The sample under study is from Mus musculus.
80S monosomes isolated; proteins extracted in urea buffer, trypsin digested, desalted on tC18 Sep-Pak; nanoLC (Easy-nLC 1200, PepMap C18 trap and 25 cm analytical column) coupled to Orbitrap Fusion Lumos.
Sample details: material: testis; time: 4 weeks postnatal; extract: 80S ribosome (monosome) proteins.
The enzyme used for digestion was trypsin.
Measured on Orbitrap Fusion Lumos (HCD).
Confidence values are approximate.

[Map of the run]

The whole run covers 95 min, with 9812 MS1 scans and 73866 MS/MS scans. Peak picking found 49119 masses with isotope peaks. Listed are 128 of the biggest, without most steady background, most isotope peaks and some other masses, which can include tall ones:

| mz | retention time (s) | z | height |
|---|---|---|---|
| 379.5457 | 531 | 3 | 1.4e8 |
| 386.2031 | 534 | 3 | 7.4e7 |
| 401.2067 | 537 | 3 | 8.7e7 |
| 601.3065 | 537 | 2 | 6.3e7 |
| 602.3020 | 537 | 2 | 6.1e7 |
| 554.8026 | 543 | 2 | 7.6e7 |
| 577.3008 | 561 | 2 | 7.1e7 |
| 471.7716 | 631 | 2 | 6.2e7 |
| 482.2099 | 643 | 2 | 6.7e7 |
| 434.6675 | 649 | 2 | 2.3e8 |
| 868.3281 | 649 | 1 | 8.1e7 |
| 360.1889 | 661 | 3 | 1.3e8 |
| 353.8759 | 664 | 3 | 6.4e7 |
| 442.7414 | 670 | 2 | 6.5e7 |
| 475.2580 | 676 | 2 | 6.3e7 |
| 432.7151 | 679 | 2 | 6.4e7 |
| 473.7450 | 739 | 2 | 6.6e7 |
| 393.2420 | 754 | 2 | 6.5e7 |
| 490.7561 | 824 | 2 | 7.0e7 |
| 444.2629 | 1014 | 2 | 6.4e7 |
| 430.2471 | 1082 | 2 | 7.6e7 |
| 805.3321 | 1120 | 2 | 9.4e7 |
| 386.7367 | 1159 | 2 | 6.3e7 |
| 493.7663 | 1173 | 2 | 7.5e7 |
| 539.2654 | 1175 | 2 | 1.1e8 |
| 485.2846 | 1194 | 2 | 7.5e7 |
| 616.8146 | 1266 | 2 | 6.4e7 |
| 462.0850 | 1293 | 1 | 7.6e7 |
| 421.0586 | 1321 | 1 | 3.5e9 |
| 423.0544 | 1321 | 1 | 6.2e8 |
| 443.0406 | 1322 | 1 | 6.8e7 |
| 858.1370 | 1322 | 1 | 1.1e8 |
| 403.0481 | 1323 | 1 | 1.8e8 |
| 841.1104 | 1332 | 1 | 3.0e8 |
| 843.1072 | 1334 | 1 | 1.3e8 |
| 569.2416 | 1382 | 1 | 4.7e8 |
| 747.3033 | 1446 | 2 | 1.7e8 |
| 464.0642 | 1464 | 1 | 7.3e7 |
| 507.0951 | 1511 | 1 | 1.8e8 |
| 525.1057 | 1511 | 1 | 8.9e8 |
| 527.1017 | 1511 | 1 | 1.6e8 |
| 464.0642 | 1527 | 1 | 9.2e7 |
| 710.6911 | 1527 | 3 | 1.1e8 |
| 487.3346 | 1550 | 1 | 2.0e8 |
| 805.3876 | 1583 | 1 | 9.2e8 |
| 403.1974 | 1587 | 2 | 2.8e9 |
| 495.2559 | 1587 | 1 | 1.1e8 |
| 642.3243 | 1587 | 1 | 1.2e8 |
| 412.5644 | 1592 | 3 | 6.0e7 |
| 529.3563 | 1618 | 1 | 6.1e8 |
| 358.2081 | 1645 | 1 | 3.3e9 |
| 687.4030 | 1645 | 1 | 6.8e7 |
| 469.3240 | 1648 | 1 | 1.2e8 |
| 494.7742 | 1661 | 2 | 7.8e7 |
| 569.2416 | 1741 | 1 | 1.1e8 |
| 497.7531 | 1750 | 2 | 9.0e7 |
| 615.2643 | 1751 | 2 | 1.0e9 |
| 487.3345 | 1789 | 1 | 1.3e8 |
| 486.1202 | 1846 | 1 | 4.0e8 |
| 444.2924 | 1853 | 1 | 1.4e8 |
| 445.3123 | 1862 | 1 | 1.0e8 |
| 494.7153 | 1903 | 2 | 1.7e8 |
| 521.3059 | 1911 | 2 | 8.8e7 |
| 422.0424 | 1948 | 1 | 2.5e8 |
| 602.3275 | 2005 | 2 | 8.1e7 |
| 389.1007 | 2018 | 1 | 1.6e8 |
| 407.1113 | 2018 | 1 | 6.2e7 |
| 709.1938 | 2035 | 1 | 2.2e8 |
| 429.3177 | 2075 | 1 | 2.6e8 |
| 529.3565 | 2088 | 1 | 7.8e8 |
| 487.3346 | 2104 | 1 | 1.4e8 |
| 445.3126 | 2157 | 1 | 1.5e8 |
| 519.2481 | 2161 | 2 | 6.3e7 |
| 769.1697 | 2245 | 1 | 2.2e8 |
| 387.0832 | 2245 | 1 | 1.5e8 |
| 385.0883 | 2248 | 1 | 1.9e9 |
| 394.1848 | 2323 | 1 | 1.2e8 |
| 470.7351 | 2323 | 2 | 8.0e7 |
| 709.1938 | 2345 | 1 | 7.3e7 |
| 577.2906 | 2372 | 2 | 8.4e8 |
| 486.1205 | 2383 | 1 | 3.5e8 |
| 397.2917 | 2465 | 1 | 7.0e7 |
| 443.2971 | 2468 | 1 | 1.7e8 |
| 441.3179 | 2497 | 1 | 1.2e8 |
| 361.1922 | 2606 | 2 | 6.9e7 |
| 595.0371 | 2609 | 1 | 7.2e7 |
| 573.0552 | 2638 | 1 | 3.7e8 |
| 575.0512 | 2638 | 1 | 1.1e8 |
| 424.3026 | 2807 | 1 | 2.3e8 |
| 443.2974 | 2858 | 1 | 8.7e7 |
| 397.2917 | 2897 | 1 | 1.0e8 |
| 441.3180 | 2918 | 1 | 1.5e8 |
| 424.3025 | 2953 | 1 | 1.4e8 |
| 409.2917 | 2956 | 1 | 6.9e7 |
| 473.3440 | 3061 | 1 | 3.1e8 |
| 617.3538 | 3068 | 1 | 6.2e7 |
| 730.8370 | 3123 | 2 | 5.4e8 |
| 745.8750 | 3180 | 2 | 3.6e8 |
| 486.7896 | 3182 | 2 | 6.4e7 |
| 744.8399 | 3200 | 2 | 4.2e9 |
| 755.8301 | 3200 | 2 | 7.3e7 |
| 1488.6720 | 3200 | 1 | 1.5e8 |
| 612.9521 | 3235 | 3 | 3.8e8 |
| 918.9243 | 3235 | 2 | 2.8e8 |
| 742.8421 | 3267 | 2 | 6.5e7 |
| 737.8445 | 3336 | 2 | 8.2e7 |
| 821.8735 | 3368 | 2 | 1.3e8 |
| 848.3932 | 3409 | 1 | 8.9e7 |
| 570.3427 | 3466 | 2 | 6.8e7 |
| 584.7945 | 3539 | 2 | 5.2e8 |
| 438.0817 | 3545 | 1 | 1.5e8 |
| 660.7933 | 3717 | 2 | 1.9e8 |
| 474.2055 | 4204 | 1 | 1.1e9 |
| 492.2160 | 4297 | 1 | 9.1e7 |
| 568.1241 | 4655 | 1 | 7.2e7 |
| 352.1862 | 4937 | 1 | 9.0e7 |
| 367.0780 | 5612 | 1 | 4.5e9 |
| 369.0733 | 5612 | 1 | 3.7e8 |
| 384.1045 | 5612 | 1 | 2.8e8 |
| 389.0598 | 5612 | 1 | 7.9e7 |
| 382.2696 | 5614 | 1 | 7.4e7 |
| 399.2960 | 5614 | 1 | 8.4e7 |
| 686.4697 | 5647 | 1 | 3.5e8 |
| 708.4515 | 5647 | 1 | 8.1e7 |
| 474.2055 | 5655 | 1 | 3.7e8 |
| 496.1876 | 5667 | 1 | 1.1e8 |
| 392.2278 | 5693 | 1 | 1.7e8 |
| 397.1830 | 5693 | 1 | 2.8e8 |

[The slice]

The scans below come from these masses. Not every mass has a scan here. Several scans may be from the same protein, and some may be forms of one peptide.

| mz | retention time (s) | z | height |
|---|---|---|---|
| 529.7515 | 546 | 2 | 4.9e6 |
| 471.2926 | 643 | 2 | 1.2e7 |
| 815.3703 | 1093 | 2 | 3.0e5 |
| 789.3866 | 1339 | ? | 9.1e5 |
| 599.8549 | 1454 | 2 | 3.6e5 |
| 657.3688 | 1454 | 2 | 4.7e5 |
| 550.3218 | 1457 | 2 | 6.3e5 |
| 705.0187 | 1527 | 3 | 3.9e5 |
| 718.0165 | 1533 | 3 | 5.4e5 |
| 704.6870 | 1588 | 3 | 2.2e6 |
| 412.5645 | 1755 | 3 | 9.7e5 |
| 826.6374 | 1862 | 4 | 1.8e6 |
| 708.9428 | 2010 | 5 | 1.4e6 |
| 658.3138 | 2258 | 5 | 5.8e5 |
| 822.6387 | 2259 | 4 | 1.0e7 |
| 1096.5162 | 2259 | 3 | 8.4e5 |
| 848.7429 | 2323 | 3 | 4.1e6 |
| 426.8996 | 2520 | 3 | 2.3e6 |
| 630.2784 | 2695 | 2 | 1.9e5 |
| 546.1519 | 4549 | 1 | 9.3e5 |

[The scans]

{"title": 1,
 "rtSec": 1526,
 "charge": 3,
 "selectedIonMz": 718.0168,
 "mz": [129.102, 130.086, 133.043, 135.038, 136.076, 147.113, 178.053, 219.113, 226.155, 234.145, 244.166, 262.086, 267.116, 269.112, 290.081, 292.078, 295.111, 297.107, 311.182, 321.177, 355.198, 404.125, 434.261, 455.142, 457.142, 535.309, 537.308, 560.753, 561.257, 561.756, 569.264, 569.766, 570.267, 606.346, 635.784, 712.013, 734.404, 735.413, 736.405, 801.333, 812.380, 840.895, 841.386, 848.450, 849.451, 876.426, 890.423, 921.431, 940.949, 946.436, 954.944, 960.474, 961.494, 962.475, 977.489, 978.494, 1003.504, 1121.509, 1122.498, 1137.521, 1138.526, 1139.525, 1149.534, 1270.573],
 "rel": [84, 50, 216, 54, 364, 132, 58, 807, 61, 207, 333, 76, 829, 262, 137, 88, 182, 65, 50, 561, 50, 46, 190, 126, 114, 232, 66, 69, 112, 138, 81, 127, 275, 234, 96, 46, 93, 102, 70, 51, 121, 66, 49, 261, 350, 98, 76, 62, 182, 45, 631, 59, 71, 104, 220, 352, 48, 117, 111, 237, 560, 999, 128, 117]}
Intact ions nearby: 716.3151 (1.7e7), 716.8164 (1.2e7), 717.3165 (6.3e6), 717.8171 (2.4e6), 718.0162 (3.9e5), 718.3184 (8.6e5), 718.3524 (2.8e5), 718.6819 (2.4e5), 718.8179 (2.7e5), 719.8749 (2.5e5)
Proposed sequence: GPRPPNQQQPIEGSDGVEPK, carrying a sodium ion in place of a proton (+21.982 Da) at an undetermined site (0.40)
Source protein: Y-box-binding protein 2 (Ybx2, Q9Z2C8), if the peptide is right
Labelled peaks: y1-H2O+ at 129.102, y1-NH3+ at 130.086, y1+ at 147.113, y2-H2O+ at 226.155, y2+ at 244.166, b3+ at 311.182, y3-H2O+ at 355.198, precursor-H2O+++ at 712.013, b15++ at 812.380, b16++ at 840.895, b17++ at 890.423, y17++ at 921.431, b18-NH3++ at 946.436, b18++ at 954.944, b9+ at 1003.504, y11+ at 1149.534

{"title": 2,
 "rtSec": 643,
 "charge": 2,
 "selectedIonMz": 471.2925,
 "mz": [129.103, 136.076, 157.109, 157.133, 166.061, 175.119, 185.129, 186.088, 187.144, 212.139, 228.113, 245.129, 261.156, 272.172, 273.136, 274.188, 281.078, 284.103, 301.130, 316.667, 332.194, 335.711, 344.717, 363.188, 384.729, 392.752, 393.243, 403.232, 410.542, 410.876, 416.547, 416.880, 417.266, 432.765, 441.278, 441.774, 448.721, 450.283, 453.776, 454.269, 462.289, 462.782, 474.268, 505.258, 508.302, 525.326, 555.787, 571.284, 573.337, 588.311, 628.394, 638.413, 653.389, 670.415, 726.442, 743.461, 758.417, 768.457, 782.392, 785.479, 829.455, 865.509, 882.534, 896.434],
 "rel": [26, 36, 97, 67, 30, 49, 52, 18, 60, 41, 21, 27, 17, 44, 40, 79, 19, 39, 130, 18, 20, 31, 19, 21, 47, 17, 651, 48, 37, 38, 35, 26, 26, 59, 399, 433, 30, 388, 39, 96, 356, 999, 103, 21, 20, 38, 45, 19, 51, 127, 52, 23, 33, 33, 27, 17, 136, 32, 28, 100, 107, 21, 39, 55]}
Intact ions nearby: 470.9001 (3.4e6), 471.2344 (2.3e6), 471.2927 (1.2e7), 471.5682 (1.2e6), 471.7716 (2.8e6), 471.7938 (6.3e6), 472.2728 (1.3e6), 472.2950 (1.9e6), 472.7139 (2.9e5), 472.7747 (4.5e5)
Proposed sequence: RFIPRPR (0.95)
Source protein: Y-box-binding protein 2 (Ybx2, Q9Z2C8)
Labelled peaks: y1-H2O+ at 157.109, y1+ at 175.119, y2+ at 272.172, b5++ at 335.711, y6-NH3++ at 384.729, y6++ at 393.243, b3+ at 417.266, precursor-H2O++ at 462.289, precursor-NH3++ at 462.782, y4-NH3+ at 508.302, y4+ at 525.326, y5+ at 638.413, b5-NH3+ at 653.389, b5+ at 670.415, y6-NH3+ at 768.457, y6+ at 785.479

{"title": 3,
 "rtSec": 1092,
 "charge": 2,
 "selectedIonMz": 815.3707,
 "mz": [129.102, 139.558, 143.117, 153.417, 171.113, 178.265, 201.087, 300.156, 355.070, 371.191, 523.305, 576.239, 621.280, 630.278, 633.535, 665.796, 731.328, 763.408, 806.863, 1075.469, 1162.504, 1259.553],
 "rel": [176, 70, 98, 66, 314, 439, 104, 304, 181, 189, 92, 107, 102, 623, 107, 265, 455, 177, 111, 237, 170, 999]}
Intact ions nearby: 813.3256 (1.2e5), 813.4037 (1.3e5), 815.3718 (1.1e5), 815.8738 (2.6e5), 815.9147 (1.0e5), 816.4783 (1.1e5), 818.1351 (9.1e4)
Proposed sequence: VAEAPSGGTEPGSEGER (0.90)
Source protein: Y-box-binding protein 2 (Ybx2, Q9Z2C8)
Labelled peaks: a2+ at 143.117, b2+ at 171.113, int(AE) at 201.087, b3+ at 300.156, b4+ at 371.191, y13-H2O++ at 621.280, y13++ at 630.278, y14++ at 665.796, y7+ at 731.328, precursor-NH3++ at 806.863, y11+ at 1075.469, y12+ at 1162.504, y13+ at 1259.553

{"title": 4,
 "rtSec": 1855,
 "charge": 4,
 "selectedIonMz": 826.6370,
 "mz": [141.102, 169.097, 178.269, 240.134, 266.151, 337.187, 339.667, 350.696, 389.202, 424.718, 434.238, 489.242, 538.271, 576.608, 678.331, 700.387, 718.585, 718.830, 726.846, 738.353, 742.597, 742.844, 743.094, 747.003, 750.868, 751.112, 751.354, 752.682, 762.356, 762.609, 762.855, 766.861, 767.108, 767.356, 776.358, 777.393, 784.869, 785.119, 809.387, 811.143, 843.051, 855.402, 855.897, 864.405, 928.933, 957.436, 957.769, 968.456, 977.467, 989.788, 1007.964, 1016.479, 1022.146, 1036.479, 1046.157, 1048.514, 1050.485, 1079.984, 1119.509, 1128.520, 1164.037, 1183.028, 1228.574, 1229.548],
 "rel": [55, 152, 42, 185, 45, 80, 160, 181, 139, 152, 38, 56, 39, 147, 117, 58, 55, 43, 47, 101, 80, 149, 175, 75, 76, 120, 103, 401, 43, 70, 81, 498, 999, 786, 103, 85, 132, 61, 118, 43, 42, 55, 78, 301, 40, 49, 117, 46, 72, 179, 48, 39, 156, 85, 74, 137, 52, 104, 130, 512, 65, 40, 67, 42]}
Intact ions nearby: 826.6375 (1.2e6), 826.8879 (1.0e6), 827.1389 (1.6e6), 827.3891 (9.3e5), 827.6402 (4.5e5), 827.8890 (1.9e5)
Proposed sequence: PAAPPPM[Oxidation]VAEAPSGGTEPGSEGERAEDSGQRPR (0.90)
Source protein: Y-box-binding protein 2 (Ybx2, Q9Z2C8)
Labelled peaks: a2+ at 141.102, b2+ at 169.097, b3+ at 240.134, int(APP) at 266.151, b4+ at 337.187, y6++ at 350.696, b5+ at 434.238, int(PPPM[Oxidation]V) at 538.271, y16+++ at 576.608, b7+ at 678.331, y6+ at 700.387, y22+++ at 752.682, y30++++ at 766.861, y30++++ 13C at 767.108, y30++++ 13C2 at 767.356, y23+++ at 776.358, b8+ at 777.393, y25+++ at 843.051, y16-H2O++ at 855.402, y16-NH3++ at 855.897, y16++ at 864.405, y17++ at 928.933, y28+++ at 957.436, y28+++ 13C at 957.769, b10+ at 977.467, y29+++ at 989.788, y19++ at 1007.964, y30+++ at 1022.146, y20++ at 1036.479, b11+ at 1048.514, y21++ at 1079.984, y22-H2O++ at 1119.509, y22++ at 1128.520, y23++ at 1164.037, y24++ at 1228.574

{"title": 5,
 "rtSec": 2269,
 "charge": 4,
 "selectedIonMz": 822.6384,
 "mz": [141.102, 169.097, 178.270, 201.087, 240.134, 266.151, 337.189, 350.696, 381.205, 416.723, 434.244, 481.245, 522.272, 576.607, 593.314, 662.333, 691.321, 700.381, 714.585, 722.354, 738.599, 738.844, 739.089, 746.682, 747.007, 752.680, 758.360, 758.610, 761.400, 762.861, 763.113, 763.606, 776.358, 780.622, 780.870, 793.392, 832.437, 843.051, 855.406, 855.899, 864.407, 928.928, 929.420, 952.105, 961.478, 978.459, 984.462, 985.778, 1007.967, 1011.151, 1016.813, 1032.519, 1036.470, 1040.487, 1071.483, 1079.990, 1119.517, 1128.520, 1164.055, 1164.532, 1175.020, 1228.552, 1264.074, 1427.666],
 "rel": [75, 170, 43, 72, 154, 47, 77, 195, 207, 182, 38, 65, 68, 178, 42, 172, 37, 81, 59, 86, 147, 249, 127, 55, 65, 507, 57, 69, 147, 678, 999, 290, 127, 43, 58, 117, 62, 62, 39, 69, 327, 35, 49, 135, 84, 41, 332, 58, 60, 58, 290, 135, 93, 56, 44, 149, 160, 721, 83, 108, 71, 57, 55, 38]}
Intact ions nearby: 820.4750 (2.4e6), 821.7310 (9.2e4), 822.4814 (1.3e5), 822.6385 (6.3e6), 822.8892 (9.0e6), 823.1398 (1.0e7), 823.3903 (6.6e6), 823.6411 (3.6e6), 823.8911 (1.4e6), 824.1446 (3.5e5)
Relative to scan 4, this peptide measures about 15.99 Da lighter. Shared peaks include scan 4's y19++, y20++, y21++, y22++, y22+++, y23+++, y24++ and y25+++. Shifted by that mass, divided by the ion's charge: that scan's b7+ to 662.333, b8+ to 761.400, b10+ to 961.478, b11+ to 1032.519, y28+++ to 952.105.
Proposed sequence: PAAPPPMVAEAPSGGTEPGSEGERAEDSGQRPR (0.90)
Source protein: Y-box-binding protein 2 (Ybx2, Q9Z2C8)
Labelled peaks: a2+ at 141.102, b2+ at 169.097, int(AE) at 201.087, b3+ at 240.134, int(APP) at 266.151, b4+ at 337.189, y6++ at 350.696, b5+ at 434.244, int(PPPMV) at 522.272, y16+++ at 576.607, int(PPPMVA) at 593.314, b7+ at 662.333, y20+++ at 691.321, y6+ at 700.381, y22+++ at 752.680, b8+ at 761.400, y30++++ at 762.861, y30++++ 13C at 763.113, y23+++ at 776.358, y31++++ at 780.622, y31++++ 13C at 780.870, b9+ at 832.437, y25+++ at 843.051, y16-H2O++ at 855.406, y16-NH3++ at 855.899, y16++ at 864.407, y17++ at 928.928, y28+++ at 952.105, b10+ at 961.478, y29+++ at 984.462, y19++ at 1007.967, y30+++ at 1016.813, b11+ at 1032.519, y20++ at 1036.470, y31+++ at 1040.487, y21-NH3++ at 1071.483, y21++ at 1079.990, y22-H2O++ at 1119.517, y22++ at 1128.520, y24++ at 1228.552, y25++ at 1264.074, y28++ at 1427.666

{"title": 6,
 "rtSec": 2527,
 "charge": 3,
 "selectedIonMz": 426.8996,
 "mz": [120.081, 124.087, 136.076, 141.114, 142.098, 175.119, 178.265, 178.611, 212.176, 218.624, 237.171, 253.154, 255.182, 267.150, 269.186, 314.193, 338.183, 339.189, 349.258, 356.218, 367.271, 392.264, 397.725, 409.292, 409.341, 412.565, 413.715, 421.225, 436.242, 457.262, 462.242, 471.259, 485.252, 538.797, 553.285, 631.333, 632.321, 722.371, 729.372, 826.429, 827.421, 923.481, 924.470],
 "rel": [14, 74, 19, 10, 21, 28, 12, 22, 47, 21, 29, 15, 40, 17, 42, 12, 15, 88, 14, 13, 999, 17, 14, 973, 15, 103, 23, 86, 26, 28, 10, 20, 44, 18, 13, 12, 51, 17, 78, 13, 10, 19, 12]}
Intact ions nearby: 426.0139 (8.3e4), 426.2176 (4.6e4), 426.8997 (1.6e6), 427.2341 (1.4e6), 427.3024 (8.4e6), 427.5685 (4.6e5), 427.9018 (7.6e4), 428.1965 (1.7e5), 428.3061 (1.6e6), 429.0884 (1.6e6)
Proposed sequence: [Carbamyl]-RRPPPFFYR (0.80)
Source protein: Y-box-binding protein 2 (Ybx2, Q9Z2C8), if the peptide is right
Labelled peaks: imm. F at 120.081, imm. Y at 136.076, y1+ at 175.119, b2++ at 178.611, b3-NH3++ at 218.624, b4-NH3++ at 267.150, y2+ at 338.183, b2-NH3+ at 339.189, b2+ at 356.218, b6++ at 397.725, y6++ at 413.715, precursor-NH3+++ at 421.225, b3-NH3+ at 436.242, y7++ at 462.242, b7++ at 471.259, y3+ at 485.252, y4+ at 632.321, y5+ at 729.372, y6+ at 826.429, y7+ at 923.481

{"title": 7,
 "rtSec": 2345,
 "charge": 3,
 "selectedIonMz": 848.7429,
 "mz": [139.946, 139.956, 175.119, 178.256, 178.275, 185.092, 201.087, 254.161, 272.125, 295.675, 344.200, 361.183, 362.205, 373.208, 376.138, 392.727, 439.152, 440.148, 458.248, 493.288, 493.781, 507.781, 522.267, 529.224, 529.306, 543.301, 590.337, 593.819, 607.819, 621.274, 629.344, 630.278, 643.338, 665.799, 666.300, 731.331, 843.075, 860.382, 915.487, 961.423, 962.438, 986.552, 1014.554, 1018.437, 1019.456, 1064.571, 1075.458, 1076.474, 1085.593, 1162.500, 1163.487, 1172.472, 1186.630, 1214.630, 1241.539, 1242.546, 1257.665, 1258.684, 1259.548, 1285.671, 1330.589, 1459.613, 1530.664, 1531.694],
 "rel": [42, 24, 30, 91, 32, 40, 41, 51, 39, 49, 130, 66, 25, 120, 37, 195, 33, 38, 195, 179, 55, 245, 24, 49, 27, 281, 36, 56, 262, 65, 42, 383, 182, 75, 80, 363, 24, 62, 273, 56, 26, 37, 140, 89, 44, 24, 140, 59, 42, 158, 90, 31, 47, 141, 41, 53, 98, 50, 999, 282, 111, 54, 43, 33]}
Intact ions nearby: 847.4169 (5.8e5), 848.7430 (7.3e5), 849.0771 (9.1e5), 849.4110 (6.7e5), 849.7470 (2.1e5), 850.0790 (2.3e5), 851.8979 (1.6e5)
Relative to scan 3, the neutral mass is about 914.48 Da heavier. Shared peaks include that scan's y7+, y11+, y12+, y13+, y13++ and y14++. Shifted by that mass: scan 3's b2+ to 1085.593 (b11+ here), b3+ to 1214.630 (b12+ here), b4+ to 1285.671 (b13+ here).
Proposed sequence: PRPAAPPPMVAEAPSGGTEPGSEGER (0.99)
Source protein: Y-box-binding protein 2 (Ybx2, Q9Z2C8)
Labelled peaks: y1+ at 175.119, int(PS) at 185.092, int(AE) at 201.087, b2+ at 254.161, int(AEA) at 272.125, b6++ at 295.675, b7++ at 344.200, y3+ at 361.183, b8++ at 392.727, b9++ at 458.248, b5+ at 493.288, b10++ at 507.781, int(PSGGTE) at 529.224, b11++ at 543.301, b6+ at 590.337, b12++ at 607.819, y13-H2O++ at 621.274, y13++ at 630.278, b13++ at 643.338, y14++ at 665.799, y14++ 13C at 666.300, y7+ at 731.331, precursor-NH3+++ at 843.075, y8+ at 860.382, b9+ at 915.487, y9+ at 961.423, b10+ at 1014.554, y10+ at 1018.437, y11+ at 1075.458, b11+ at 1085.593, y12+ at 1162.500, b12+ at 1214.630, y13-H2O+ at 1241.539, y13-H2O+ 13C at 1242.546, y13+ at 1259.548, b13+ at 1285.671, y14+ at 1330.589, y15+ at 1459.613, y16+ at 1530.664

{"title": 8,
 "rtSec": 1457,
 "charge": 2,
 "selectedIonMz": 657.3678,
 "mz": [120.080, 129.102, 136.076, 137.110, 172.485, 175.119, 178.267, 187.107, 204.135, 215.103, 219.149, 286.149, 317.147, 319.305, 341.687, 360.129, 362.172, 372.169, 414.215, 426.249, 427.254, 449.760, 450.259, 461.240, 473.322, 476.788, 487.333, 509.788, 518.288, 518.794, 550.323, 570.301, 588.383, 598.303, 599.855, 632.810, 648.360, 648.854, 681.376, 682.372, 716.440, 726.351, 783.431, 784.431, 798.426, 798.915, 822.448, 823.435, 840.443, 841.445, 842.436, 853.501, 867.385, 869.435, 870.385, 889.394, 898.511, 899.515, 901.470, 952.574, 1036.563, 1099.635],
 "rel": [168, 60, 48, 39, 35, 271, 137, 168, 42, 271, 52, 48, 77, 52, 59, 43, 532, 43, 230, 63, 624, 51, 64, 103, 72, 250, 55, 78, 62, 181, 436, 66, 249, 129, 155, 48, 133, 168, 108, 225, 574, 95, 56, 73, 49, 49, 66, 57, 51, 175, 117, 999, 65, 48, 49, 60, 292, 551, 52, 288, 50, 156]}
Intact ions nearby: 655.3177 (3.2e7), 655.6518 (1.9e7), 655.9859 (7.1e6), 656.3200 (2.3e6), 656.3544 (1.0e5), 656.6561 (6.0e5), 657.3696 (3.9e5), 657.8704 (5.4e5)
Proposed sequence: DVFVHQTAIKR (0.99)
Source protein: Y-box-binding protein 2 (Ybx2, Q9Z2C8)
Labelled peaks: imm. F at 120.080, y1+ at 175.119, a2+ at 187.107, b2+ at 215.103, b3+ at 362.172, y7++ at 427.254, b4+ at 461.240, y8++ at 476.788, y4+ at 487.333, y9++ at 550.323, a5+ at 570.301, y5+ at 588.383, b5+ at 598.303, y10++ at 599.855, precursor-H2O++ at 648.360, precursor-NH3++ at 648.854, y6+ at 716.440, b6+ at 726.351, y7+ at 853.501, y8+ at 952.574, y9+ at 1099.635

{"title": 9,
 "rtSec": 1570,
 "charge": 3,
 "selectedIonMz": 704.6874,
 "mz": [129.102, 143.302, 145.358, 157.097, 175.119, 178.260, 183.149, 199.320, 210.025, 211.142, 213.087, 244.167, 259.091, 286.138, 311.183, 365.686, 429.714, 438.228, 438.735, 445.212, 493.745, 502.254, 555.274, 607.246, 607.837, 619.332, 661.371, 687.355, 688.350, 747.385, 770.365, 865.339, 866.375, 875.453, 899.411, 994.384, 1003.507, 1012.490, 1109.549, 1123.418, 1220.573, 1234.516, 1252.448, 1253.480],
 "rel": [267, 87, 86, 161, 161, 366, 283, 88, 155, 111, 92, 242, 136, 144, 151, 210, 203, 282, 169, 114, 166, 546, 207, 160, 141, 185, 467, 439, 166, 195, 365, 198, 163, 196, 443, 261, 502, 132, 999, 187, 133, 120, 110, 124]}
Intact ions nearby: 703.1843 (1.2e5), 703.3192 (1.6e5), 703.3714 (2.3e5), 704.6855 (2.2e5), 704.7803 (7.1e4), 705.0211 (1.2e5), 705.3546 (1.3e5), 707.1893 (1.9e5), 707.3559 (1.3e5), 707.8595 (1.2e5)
Proposed sequence: GPRPPNQQQPIEGSD[Dehydrated]GVEPK (0.20); GPRPPNQQQPIEGSDGVE[Dehydrated]PK (0.10); GPRPPNQQQPIEGS[Dehydrated]DGVEPK (0.10)
Positional isomers that this scan does not fully resolve.
Source protein: Y-box-binding protein 2 (Ybx2, Q9Z2C8), if the peptide is right
Labelled peaks for the leading candidate: y1-H2O+ at 129.102, int(GV) at 157.097, y2+ at 244.167, int(GVE) at 286.138, b3+ at 311.183, b7-NH3++ at 365.686, b8-NH3++ at 429.714, b8++ at 438.228, b9-NH3++ at 493.745, b9++ at 502.254, y11++ at 555.274, b6+ at 619.332, b7+ at 747.385, y8+ at 770.365, b8+ at 875.453, y9+ at 899.411, b9+ at 1003.507, y10+ at 1012.490, y11+ at 1109.549, y12-NH3+ at 1220.573

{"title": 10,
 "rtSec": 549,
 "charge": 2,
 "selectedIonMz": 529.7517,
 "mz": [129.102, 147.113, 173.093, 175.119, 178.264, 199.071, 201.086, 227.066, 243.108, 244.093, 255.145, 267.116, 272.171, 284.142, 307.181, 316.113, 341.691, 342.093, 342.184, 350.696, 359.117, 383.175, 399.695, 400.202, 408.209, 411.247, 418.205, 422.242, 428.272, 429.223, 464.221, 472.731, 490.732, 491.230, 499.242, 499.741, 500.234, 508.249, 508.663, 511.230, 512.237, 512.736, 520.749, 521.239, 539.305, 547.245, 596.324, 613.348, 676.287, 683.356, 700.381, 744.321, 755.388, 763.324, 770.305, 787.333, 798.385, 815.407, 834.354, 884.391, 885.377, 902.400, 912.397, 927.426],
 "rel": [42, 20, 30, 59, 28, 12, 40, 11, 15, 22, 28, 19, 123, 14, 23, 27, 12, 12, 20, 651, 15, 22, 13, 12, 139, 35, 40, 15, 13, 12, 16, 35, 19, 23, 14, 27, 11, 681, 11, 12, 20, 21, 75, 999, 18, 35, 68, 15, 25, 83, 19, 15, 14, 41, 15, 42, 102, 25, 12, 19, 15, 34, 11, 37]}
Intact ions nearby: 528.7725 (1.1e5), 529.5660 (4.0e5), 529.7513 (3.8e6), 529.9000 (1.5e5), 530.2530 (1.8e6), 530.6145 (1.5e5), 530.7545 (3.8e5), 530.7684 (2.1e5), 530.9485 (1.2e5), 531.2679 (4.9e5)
Proposed sequence: [Carbamyl]-AEDSGQRPR (0.85)
Source protein: Y-box-binding protein 2 (Ybx2, Q9Z2C8)
Labelled peaks: y1+ at 175.119, b2+ at 244.093, y2-NH3+ at 255.145, y2+ at 272.171, y5++ at 307.181, y6-H2O++ at 341.691, y6-NH3++ at 342.184, y6++ at 350.696, b3+ at 359.117, y7-NH3++ at 399.695, y7++ at 408.209, y3-NH3+ at 411.247, y3+ at 428.272, int(SGQR) at 429.223, y8-NH3++ at 464.221, y8++ at 472.731, precursor-H2O++ at 520.749, precursor-NH3++ at 521.239, y4-NH3+ at 539.305, y5-NH3+ at 596.324, y5+ at 613.348, y6-NH3+ at 683.356, y6+ at 700.381, b7-NH3+ at 770.305, b7+ at 787.333, y7-NH3+ at 798.385, y7+ at 815.407, b8+ at 884.391, y8-NH3+ at 927.426

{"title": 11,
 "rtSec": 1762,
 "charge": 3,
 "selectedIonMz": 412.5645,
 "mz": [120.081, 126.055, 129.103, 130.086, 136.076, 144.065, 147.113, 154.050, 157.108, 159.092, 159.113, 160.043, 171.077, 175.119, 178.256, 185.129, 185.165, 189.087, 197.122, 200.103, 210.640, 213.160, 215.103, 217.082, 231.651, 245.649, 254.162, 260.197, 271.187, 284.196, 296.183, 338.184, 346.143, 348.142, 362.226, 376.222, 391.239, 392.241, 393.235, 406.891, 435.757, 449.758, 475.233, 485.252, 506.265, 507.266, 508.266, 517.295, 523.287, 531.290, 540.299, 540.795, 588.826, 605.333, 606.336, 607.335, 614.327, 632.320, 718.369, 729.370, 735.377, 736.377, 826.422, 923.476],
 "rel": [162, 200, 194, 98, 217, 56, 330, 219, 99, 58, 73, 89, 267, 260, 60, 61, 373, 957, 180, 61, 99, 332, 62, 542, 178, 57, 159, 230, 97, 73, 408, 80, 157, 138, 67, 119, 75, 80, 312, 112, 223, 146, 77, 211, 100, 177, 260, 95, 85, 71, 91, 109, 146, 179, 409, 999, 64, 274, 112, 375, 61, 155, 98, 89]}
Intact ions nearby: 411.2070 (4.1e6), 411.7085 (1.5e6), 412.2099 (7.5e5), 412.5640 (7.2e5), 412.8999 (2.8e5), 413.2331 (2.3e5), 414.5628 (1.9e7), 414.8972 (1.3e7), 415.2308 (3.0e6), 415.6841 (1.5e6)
Proposed sequence: RRPPPFFYR (0.99)
Source protein: Y-box-binding protein 2 (Ybx2, Q9Z2C8)
Labelled peaks: imm. F at 120.081, imm. Y at 136.076, b2++ at 157.108, y1+ at 175.119, b3-NH3++ at 197.122, b4-NH3++ at 245.649, b4++ at 254.162, b2-NH3+ at 296.183, y2+ at 338.184, b6++ at 376.222, b3-NH3+ at 393.235, precursor-NH3+++ at 406.891, b7++ at 449.758, y3+ at 485.252, b8++ at 531.290, y8++ at 540.299, y4+ at 632.320, y5+ at 729.370, y6+ at 826.422, y7+ at 923.476

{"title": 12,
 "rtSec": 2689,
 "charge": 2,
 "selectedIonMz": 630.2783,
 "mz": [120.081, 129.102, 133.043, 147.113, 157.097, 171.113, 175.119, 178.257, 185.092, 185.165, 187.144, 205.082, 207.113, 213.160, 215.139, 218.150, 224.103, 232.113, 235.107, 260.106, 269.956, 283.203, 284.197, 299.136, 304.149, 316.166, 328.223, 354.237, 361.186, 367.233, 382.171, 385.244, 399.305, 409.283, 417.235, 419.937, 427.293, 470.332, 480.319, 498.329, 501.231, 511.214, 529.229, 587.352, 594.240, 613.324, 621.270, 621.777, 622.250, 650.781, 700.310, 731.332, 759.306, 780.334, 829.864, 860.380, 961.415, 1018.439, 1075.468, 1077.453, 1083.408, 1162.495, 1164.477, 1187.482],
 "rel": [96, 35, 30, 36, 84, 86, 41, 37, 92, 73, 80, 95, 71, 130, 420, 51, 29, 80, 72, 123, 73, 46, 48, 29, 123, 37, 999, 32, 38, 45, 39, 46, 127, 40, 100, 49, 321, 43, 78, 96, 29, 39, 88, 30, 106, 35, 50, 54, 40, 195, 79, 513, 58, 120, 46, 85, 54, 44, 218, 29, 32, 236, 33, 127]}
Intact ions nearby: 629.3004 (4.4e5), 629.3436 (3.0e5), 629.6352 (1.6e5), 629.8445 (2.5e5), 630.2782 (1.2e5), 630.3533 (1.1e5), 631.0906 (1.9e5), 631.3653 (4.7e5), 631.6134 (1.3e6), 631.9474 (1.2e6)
Against scan 3, the neutral mass is about 370.18 Da lighter. The peaks in common include that scan's y7+, y11+ and y12+.
Proposed sequence: PSGGTEPGSEGER (0.99)
Source protein: Y-box-binding protein 2 (Ybx2, Q9Z2C8)
Labelled peaks: a2+ at 157.097, y1+ at 175.119, b2+ at 185.092, b3-H2O+ at 224.103, b4+ at 299.136, y3+ at 361.186, b5-H2O+ at 382.171, a6+ at 501.231, b6-H2O+ at 511.214, b6+ at 529.229, precursor-H2O++ at 621.270, precursor-NH3++ at 621.777, y7+ at 731.332, y8+ at 860.380, y9+ at 961.415, y10+ at 1018.439, y11+ at 1075.468, y12+ at 1162.495

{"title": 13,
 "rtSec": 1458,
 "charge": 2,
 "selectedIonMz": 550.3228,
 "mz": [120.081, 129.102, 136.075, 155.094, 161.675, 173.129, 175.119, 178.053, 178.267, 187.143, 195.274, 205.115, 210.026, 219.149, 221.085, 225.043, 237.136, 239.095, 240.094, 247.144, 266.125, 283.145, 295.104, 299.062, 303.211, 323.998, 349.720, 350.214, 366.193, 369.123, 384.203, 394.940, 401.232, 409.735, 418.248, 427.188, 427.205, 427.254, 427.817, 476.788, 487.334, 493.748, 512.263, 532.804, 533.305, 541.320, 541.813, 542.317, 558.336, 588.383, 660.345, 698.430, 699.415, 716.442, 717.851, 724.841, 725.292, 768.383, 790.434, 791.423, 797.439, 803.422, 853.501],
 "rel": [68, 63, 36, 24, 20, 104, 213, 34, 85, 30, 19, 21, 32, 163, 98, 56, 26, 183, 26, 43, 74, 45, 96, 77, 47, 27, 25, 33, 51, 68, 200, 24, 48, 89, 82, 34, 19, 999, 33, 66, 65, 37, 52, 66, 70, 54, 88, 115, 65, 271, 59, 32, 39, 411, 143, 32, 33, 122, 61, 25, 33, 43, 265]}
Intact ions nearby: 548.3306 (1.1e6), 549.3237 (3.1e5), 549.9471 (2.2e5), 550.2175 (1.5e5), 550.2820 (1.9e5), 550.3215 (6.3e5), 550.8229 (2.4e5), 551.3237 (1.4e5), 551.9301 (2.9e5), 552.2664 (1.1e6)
Against scan 8, the neutral mass is about 214.09 Da lighter. Recurring here: scan 8's y1+, y4+, y5+, y6+, y7+, y7++ and y8++. Shifted by that mass: that scan's b4+ to 247.144 (b2+ here), b5+ to 384.203 (b3+ here), b6+ to 512.263 (b4+ here).
Proposed sequence: FVHQTAIKR (0.99)
Source protein: Y-box-binding protein 2 (Ybx2, Q9Z2C8)
Labelled peaks: imm. F at 120.081, y1+ at 175.119, a2+ at 219.149, int(VH) at 237.136, b2+ at 247.144, int(HQ) at 266.125, y2+ at 303.211, y6-H2O++ at 349.720, y6-NH3++ at 350.214, b3-H2O+ at 366.193, b3+ at 384.203, y7-H2O++ at 418.248, y7++ at 427.254, y8++ at 476.788, y4+ at 487.334, b4+ at 512.263, precursor-H2O++ at 541.320, precursor-NH3++ at 541.813, precursor-NH3++ 13C at 542.317, y5+ at 588.383, y6-H2O+ at 698.430, y6-NH3+ at 699.415, y6+ at 716.442, y7+ at 853.501

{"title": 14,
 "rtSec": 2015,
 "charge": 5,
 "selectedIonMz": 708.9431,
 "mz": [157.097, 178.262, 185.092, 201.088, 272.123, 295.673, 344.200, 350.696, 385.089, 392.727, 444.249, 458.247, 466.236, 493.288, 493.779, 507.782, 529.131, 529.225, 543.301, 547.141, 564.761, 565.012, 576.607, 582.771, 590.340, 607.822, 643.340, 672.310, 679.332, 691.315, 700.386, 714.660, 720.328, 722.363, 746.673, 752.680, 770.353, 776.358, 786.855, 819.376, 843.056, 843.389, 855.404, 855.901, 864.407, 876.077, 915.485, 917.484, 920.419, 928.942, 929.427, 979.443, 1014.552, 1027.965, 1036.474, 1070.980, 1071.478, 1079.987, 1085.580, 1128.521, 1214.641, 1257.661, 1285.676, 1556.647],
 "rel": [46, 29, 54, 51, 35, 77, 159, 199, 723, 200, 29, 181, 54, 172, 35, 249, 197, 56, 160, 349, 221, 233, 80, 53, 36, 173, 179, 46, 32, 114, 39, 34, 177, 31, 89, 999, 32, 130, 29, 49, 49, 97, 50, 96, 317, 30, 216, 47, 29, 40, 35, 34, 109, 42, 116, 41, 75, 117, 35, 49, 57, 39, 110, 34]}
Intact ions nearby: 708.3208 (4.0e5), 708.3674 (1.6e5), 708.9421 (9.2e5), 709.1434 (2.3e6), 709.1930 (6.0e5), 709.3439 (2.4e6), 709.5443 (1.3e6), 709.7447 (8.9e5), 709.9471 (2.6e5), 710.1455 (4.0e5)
Relative to scan 5, the neutral mass is about 253.15 Da heavier. Shared peaks include scan 5's y16+++, y20++, y20+++, y21++, y22++, y22+++, y23+++ and y25+++. Shifted by that mass: that scan's b3+ to 493.288 (b5+ here), b4+ to 590.340 (b6+ here), b7+ to 915.485 (b9+ here), b8+ to 1014.552 (b10+ here), b10+ to 1214.641 (b12+ here).
Proposed sequence: PRPAAPPPMVAEAPSGGTEPGSEGERAEDSGQRPR (0.99)
Source protein: Y-box-binding protein 2 (Ybx2, Q9Z2C8)
Labelled peaks: int(PS-CO) at 157.097, int(PS) at 185.092, int(AE) at 201.088, int(AEA) at 272.123, b6++ at 295.673, b7++ at 344.200, y6++ at 350.696, b8++ at 392.727, b9++ at 458.247, b5+ at 493.288, b10++ at 507.782, int(PSGGTE) at 529.225, b11++ at 543.301, y16+++ at 576.607, b6+ at 590.340, b12++ at 607.822, b13++ at 643.340, y19+++ at 672.310, y12++ at 679.332, y20+++ at 691.315, y6+ at 700.386, y21+++ at 720.328, y22+++ at 752.680, y23+++ at 776.358, y24+++ at 819.376, y25+++ at 843.056, y25+++ 13C at 843.389, y16-H2O++ at 855.404, y16-NH3++ at 855.901, y16++ at 864.407, y26+++ at 876.077, b9+ at 915.485, y17-NH3++ at 920.419, y18++ at 979.443, b10+ at 1014.552, y20-NH3++ at 1027.965, y20++ at 1036.474, y21-H2O++ at 1070.980, y21-NH3++ at 1071.478, y21++ at 1079.987, y22++ at 1128.521, b12+ at 1214.641, b13+ at 1285.676

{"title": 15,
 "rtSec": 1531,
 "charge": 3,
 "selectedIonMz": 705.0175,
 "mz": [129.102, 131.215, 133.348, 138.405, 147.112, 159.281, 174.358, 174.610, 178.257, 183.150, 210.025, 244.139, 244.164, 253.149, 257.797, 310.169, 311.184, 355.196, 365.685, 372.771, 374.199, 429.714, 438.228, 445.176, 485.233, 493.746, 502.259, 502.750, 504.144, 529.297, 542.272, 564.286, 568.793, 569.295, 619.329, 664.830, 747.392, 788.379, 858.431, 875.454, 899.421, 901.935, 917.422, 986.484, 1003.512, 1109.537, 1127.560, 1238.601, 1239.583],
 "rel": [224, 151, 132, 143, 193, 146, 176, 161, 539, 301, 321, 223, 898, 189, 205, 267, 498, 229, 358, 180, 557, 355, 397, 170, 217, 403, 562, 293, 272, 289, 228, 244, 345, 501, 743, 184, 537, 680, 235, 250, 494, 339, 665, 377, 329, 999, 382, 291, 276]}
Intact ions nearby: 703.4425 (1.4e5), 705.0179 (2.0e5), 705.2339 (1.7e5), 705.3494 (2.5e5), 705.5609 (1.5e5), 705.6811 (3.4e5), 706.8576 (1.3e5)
Proposed sequence: GPRPPNQQQ[Ammonia-loss]PIEGSDGVEPK (0.50); GPRPPNQQ[Ammonia-loss]QPIEGSDGVEPK (0.25)
Positional isomers that this scan does not fully resolve.
Source protein: Y-box-binding protein 2 (Ybx2, Q9Z2C8), if the peptide is right
Labelled peaks for the leading candidate: y1-H2O+ at 129.102, y1+ at 147.112, b5-H2O++ at 244.139, y2+ at 244.164, b5++ at 253.149, b6++ at 310.169, b3+ at 311.184, y3-H2O+ at 355.196, b7-NH3++ at 365.685, b7++ at 374.199, b8-NH3++ at 429.714, b8++ at 438.228, b9-NH3++ at 485.233, b9++ at 493.746, y5+ at 529.297, b10++ at 542.272, y11++ at 564.286, b6+ at 619.329, b7+ at 747.392, y8+ at 788.379, b8-NH3+ at 858.431, b8+ at 875.454, y9-H2O+ at 899.421, y17++ at 901.935, y9+ at 917.422, b9+ at 986.484, y11+ at 1127.560, y12+ at 1238.601

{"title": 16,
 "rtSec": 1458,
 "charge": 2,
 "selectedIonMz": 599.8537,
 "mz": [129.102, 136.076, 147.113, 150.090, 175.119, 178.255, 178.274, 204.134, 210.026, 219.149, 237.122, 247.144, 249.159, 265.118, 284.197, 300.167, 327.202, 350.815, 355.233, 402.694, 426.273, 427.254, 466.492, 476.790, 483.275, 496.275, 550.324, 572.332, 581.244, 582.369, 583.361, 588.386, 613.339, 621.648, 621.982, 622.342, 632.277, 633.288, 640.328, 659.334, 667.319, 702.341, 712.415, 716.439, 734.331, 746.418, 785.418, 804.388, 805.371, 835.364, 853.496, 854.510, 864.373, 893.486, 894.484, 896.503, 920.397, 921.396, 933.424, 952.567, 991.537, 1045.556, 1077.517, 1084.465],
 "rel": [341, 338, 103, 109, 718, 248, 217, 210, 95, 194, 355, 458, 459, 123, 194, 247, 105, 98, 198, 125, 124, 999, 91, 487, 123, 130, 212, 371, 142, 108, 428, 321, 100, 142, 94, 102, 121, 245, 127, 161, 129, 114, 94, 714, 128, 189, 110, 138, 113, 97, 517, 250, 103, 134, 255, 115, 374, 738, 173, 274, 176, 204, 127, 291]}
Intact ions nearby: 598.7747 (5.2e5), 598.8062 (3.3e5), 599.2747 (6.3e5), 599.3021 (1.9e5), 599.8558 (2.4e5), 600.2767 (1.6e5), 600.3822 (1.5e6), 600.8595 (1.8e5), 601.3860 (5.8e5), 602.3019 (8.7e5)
Against scan 13, this peptide measures about 99.06 Da heavier. Recurring here: scan 13's y1+, y5+, y6+, y7+, y7++ and y8++. Moved by the same mass: scan 13's b3+ to 483.275 (b4+ here).
Proposed sequence: VFVHQTAIKR (0.99)
Source protein: Y-box-binding protein 2 (Ybx2, Q9Z2C8)
Labelled peaks: y1+ at 175.119, a2+ at 219.149, b2+ at 247.144, y7++ at 427.254, y8++ at 476.790, b4+ at 483.275, y9++ at 550.324, y5+ at 588.386, y6+ at 716.439, y7+ at 853.496, b8+ at 896.503, y8+ at 952.567

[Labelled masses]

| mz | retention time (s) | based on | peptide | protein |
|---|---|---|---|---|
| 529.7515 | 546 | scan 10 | [Carbamyl]-AEDSGQRPR | Ybx2 |
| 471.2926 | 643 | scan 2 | RFIPRPR | Ybx2 |
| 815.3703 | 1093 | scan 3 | VAEAPSGGTEPGSEGER | Ybx2 |
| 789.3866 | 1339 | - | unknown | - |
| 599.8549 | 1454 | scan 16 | VFVHQTAIKR | Ybx2 |
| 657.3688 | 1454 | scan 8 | DVFVHQTAIKR | Ybx2 |
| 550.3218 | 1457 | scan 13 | FVHQTAIKR | Ybx2 |
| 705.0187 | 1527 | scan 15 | GPRPPNQQQ[Ammonia-loss]PIEGSDGVEPK (uncertain) | Ybx2, if the peptide is right |
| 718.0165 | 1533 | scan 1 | GPRPPNQQQPIEGSDGVEPK and a sodium ion in place of a proton (+21.982 Da), position not fixed by the fragments (only a guess) | Ybx2, if the peptide is right |
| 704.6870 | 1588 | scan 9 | GPRPPNQQQPIEGSD[Dehydrated]GVEPK (only a guess) | Ybx2, if the peptide is right |
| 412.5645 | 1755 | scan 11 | RRPPPFFYR | Ybx2 |
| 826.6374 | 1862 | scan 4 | PAAPPPM[Oxidation]VAEAPSGGTEPGSEGERAEDSGQRPR | Ybx2 |
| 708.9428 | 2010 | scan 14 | PRPAAPPPMVAEAPSGGTEPGSEGERAEDSGQRPR | Ybx2 |
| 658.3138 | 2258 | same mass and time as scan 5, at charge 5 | PAAPPPMVAEAPSGGTEPGSEGERAEDSGQRPR | Ybx2 |
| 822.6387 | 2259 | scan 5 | PAAPPPMVAEAPSGGTEPGSEGERAEDSGQRPR | Ybx2 |
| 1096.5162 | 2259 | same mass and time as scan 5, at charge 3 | PAAPPPMVAEAPSGGTEPGSEGERAEDSGQRPR | Ybx2 |
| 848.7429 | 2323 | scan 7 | PRPAAPPPMVAEAPSGGTEPGSEGER | Ybx2 |
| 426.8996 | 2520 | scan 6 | [Carbamyl]-RRPPPFFYR (uncertain) | Ybx2, if the peptide is right |
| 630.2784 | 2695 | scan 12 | PSGGTEPGSEGER | Ybx2 |
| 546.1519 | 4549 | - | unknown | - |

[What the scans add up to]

- Scans 2, 3, 4, 5, 7, 8, 10, 11, 12, 13, 14 and 16: 11 peptides of Y-box-binding protein 2 (Ybx2, Q9Z2C8). These scans cover residues 120-130, 184-223 and 225-233 of its 360 residues. Scans 1, 6, 9 and 15 may belong here too.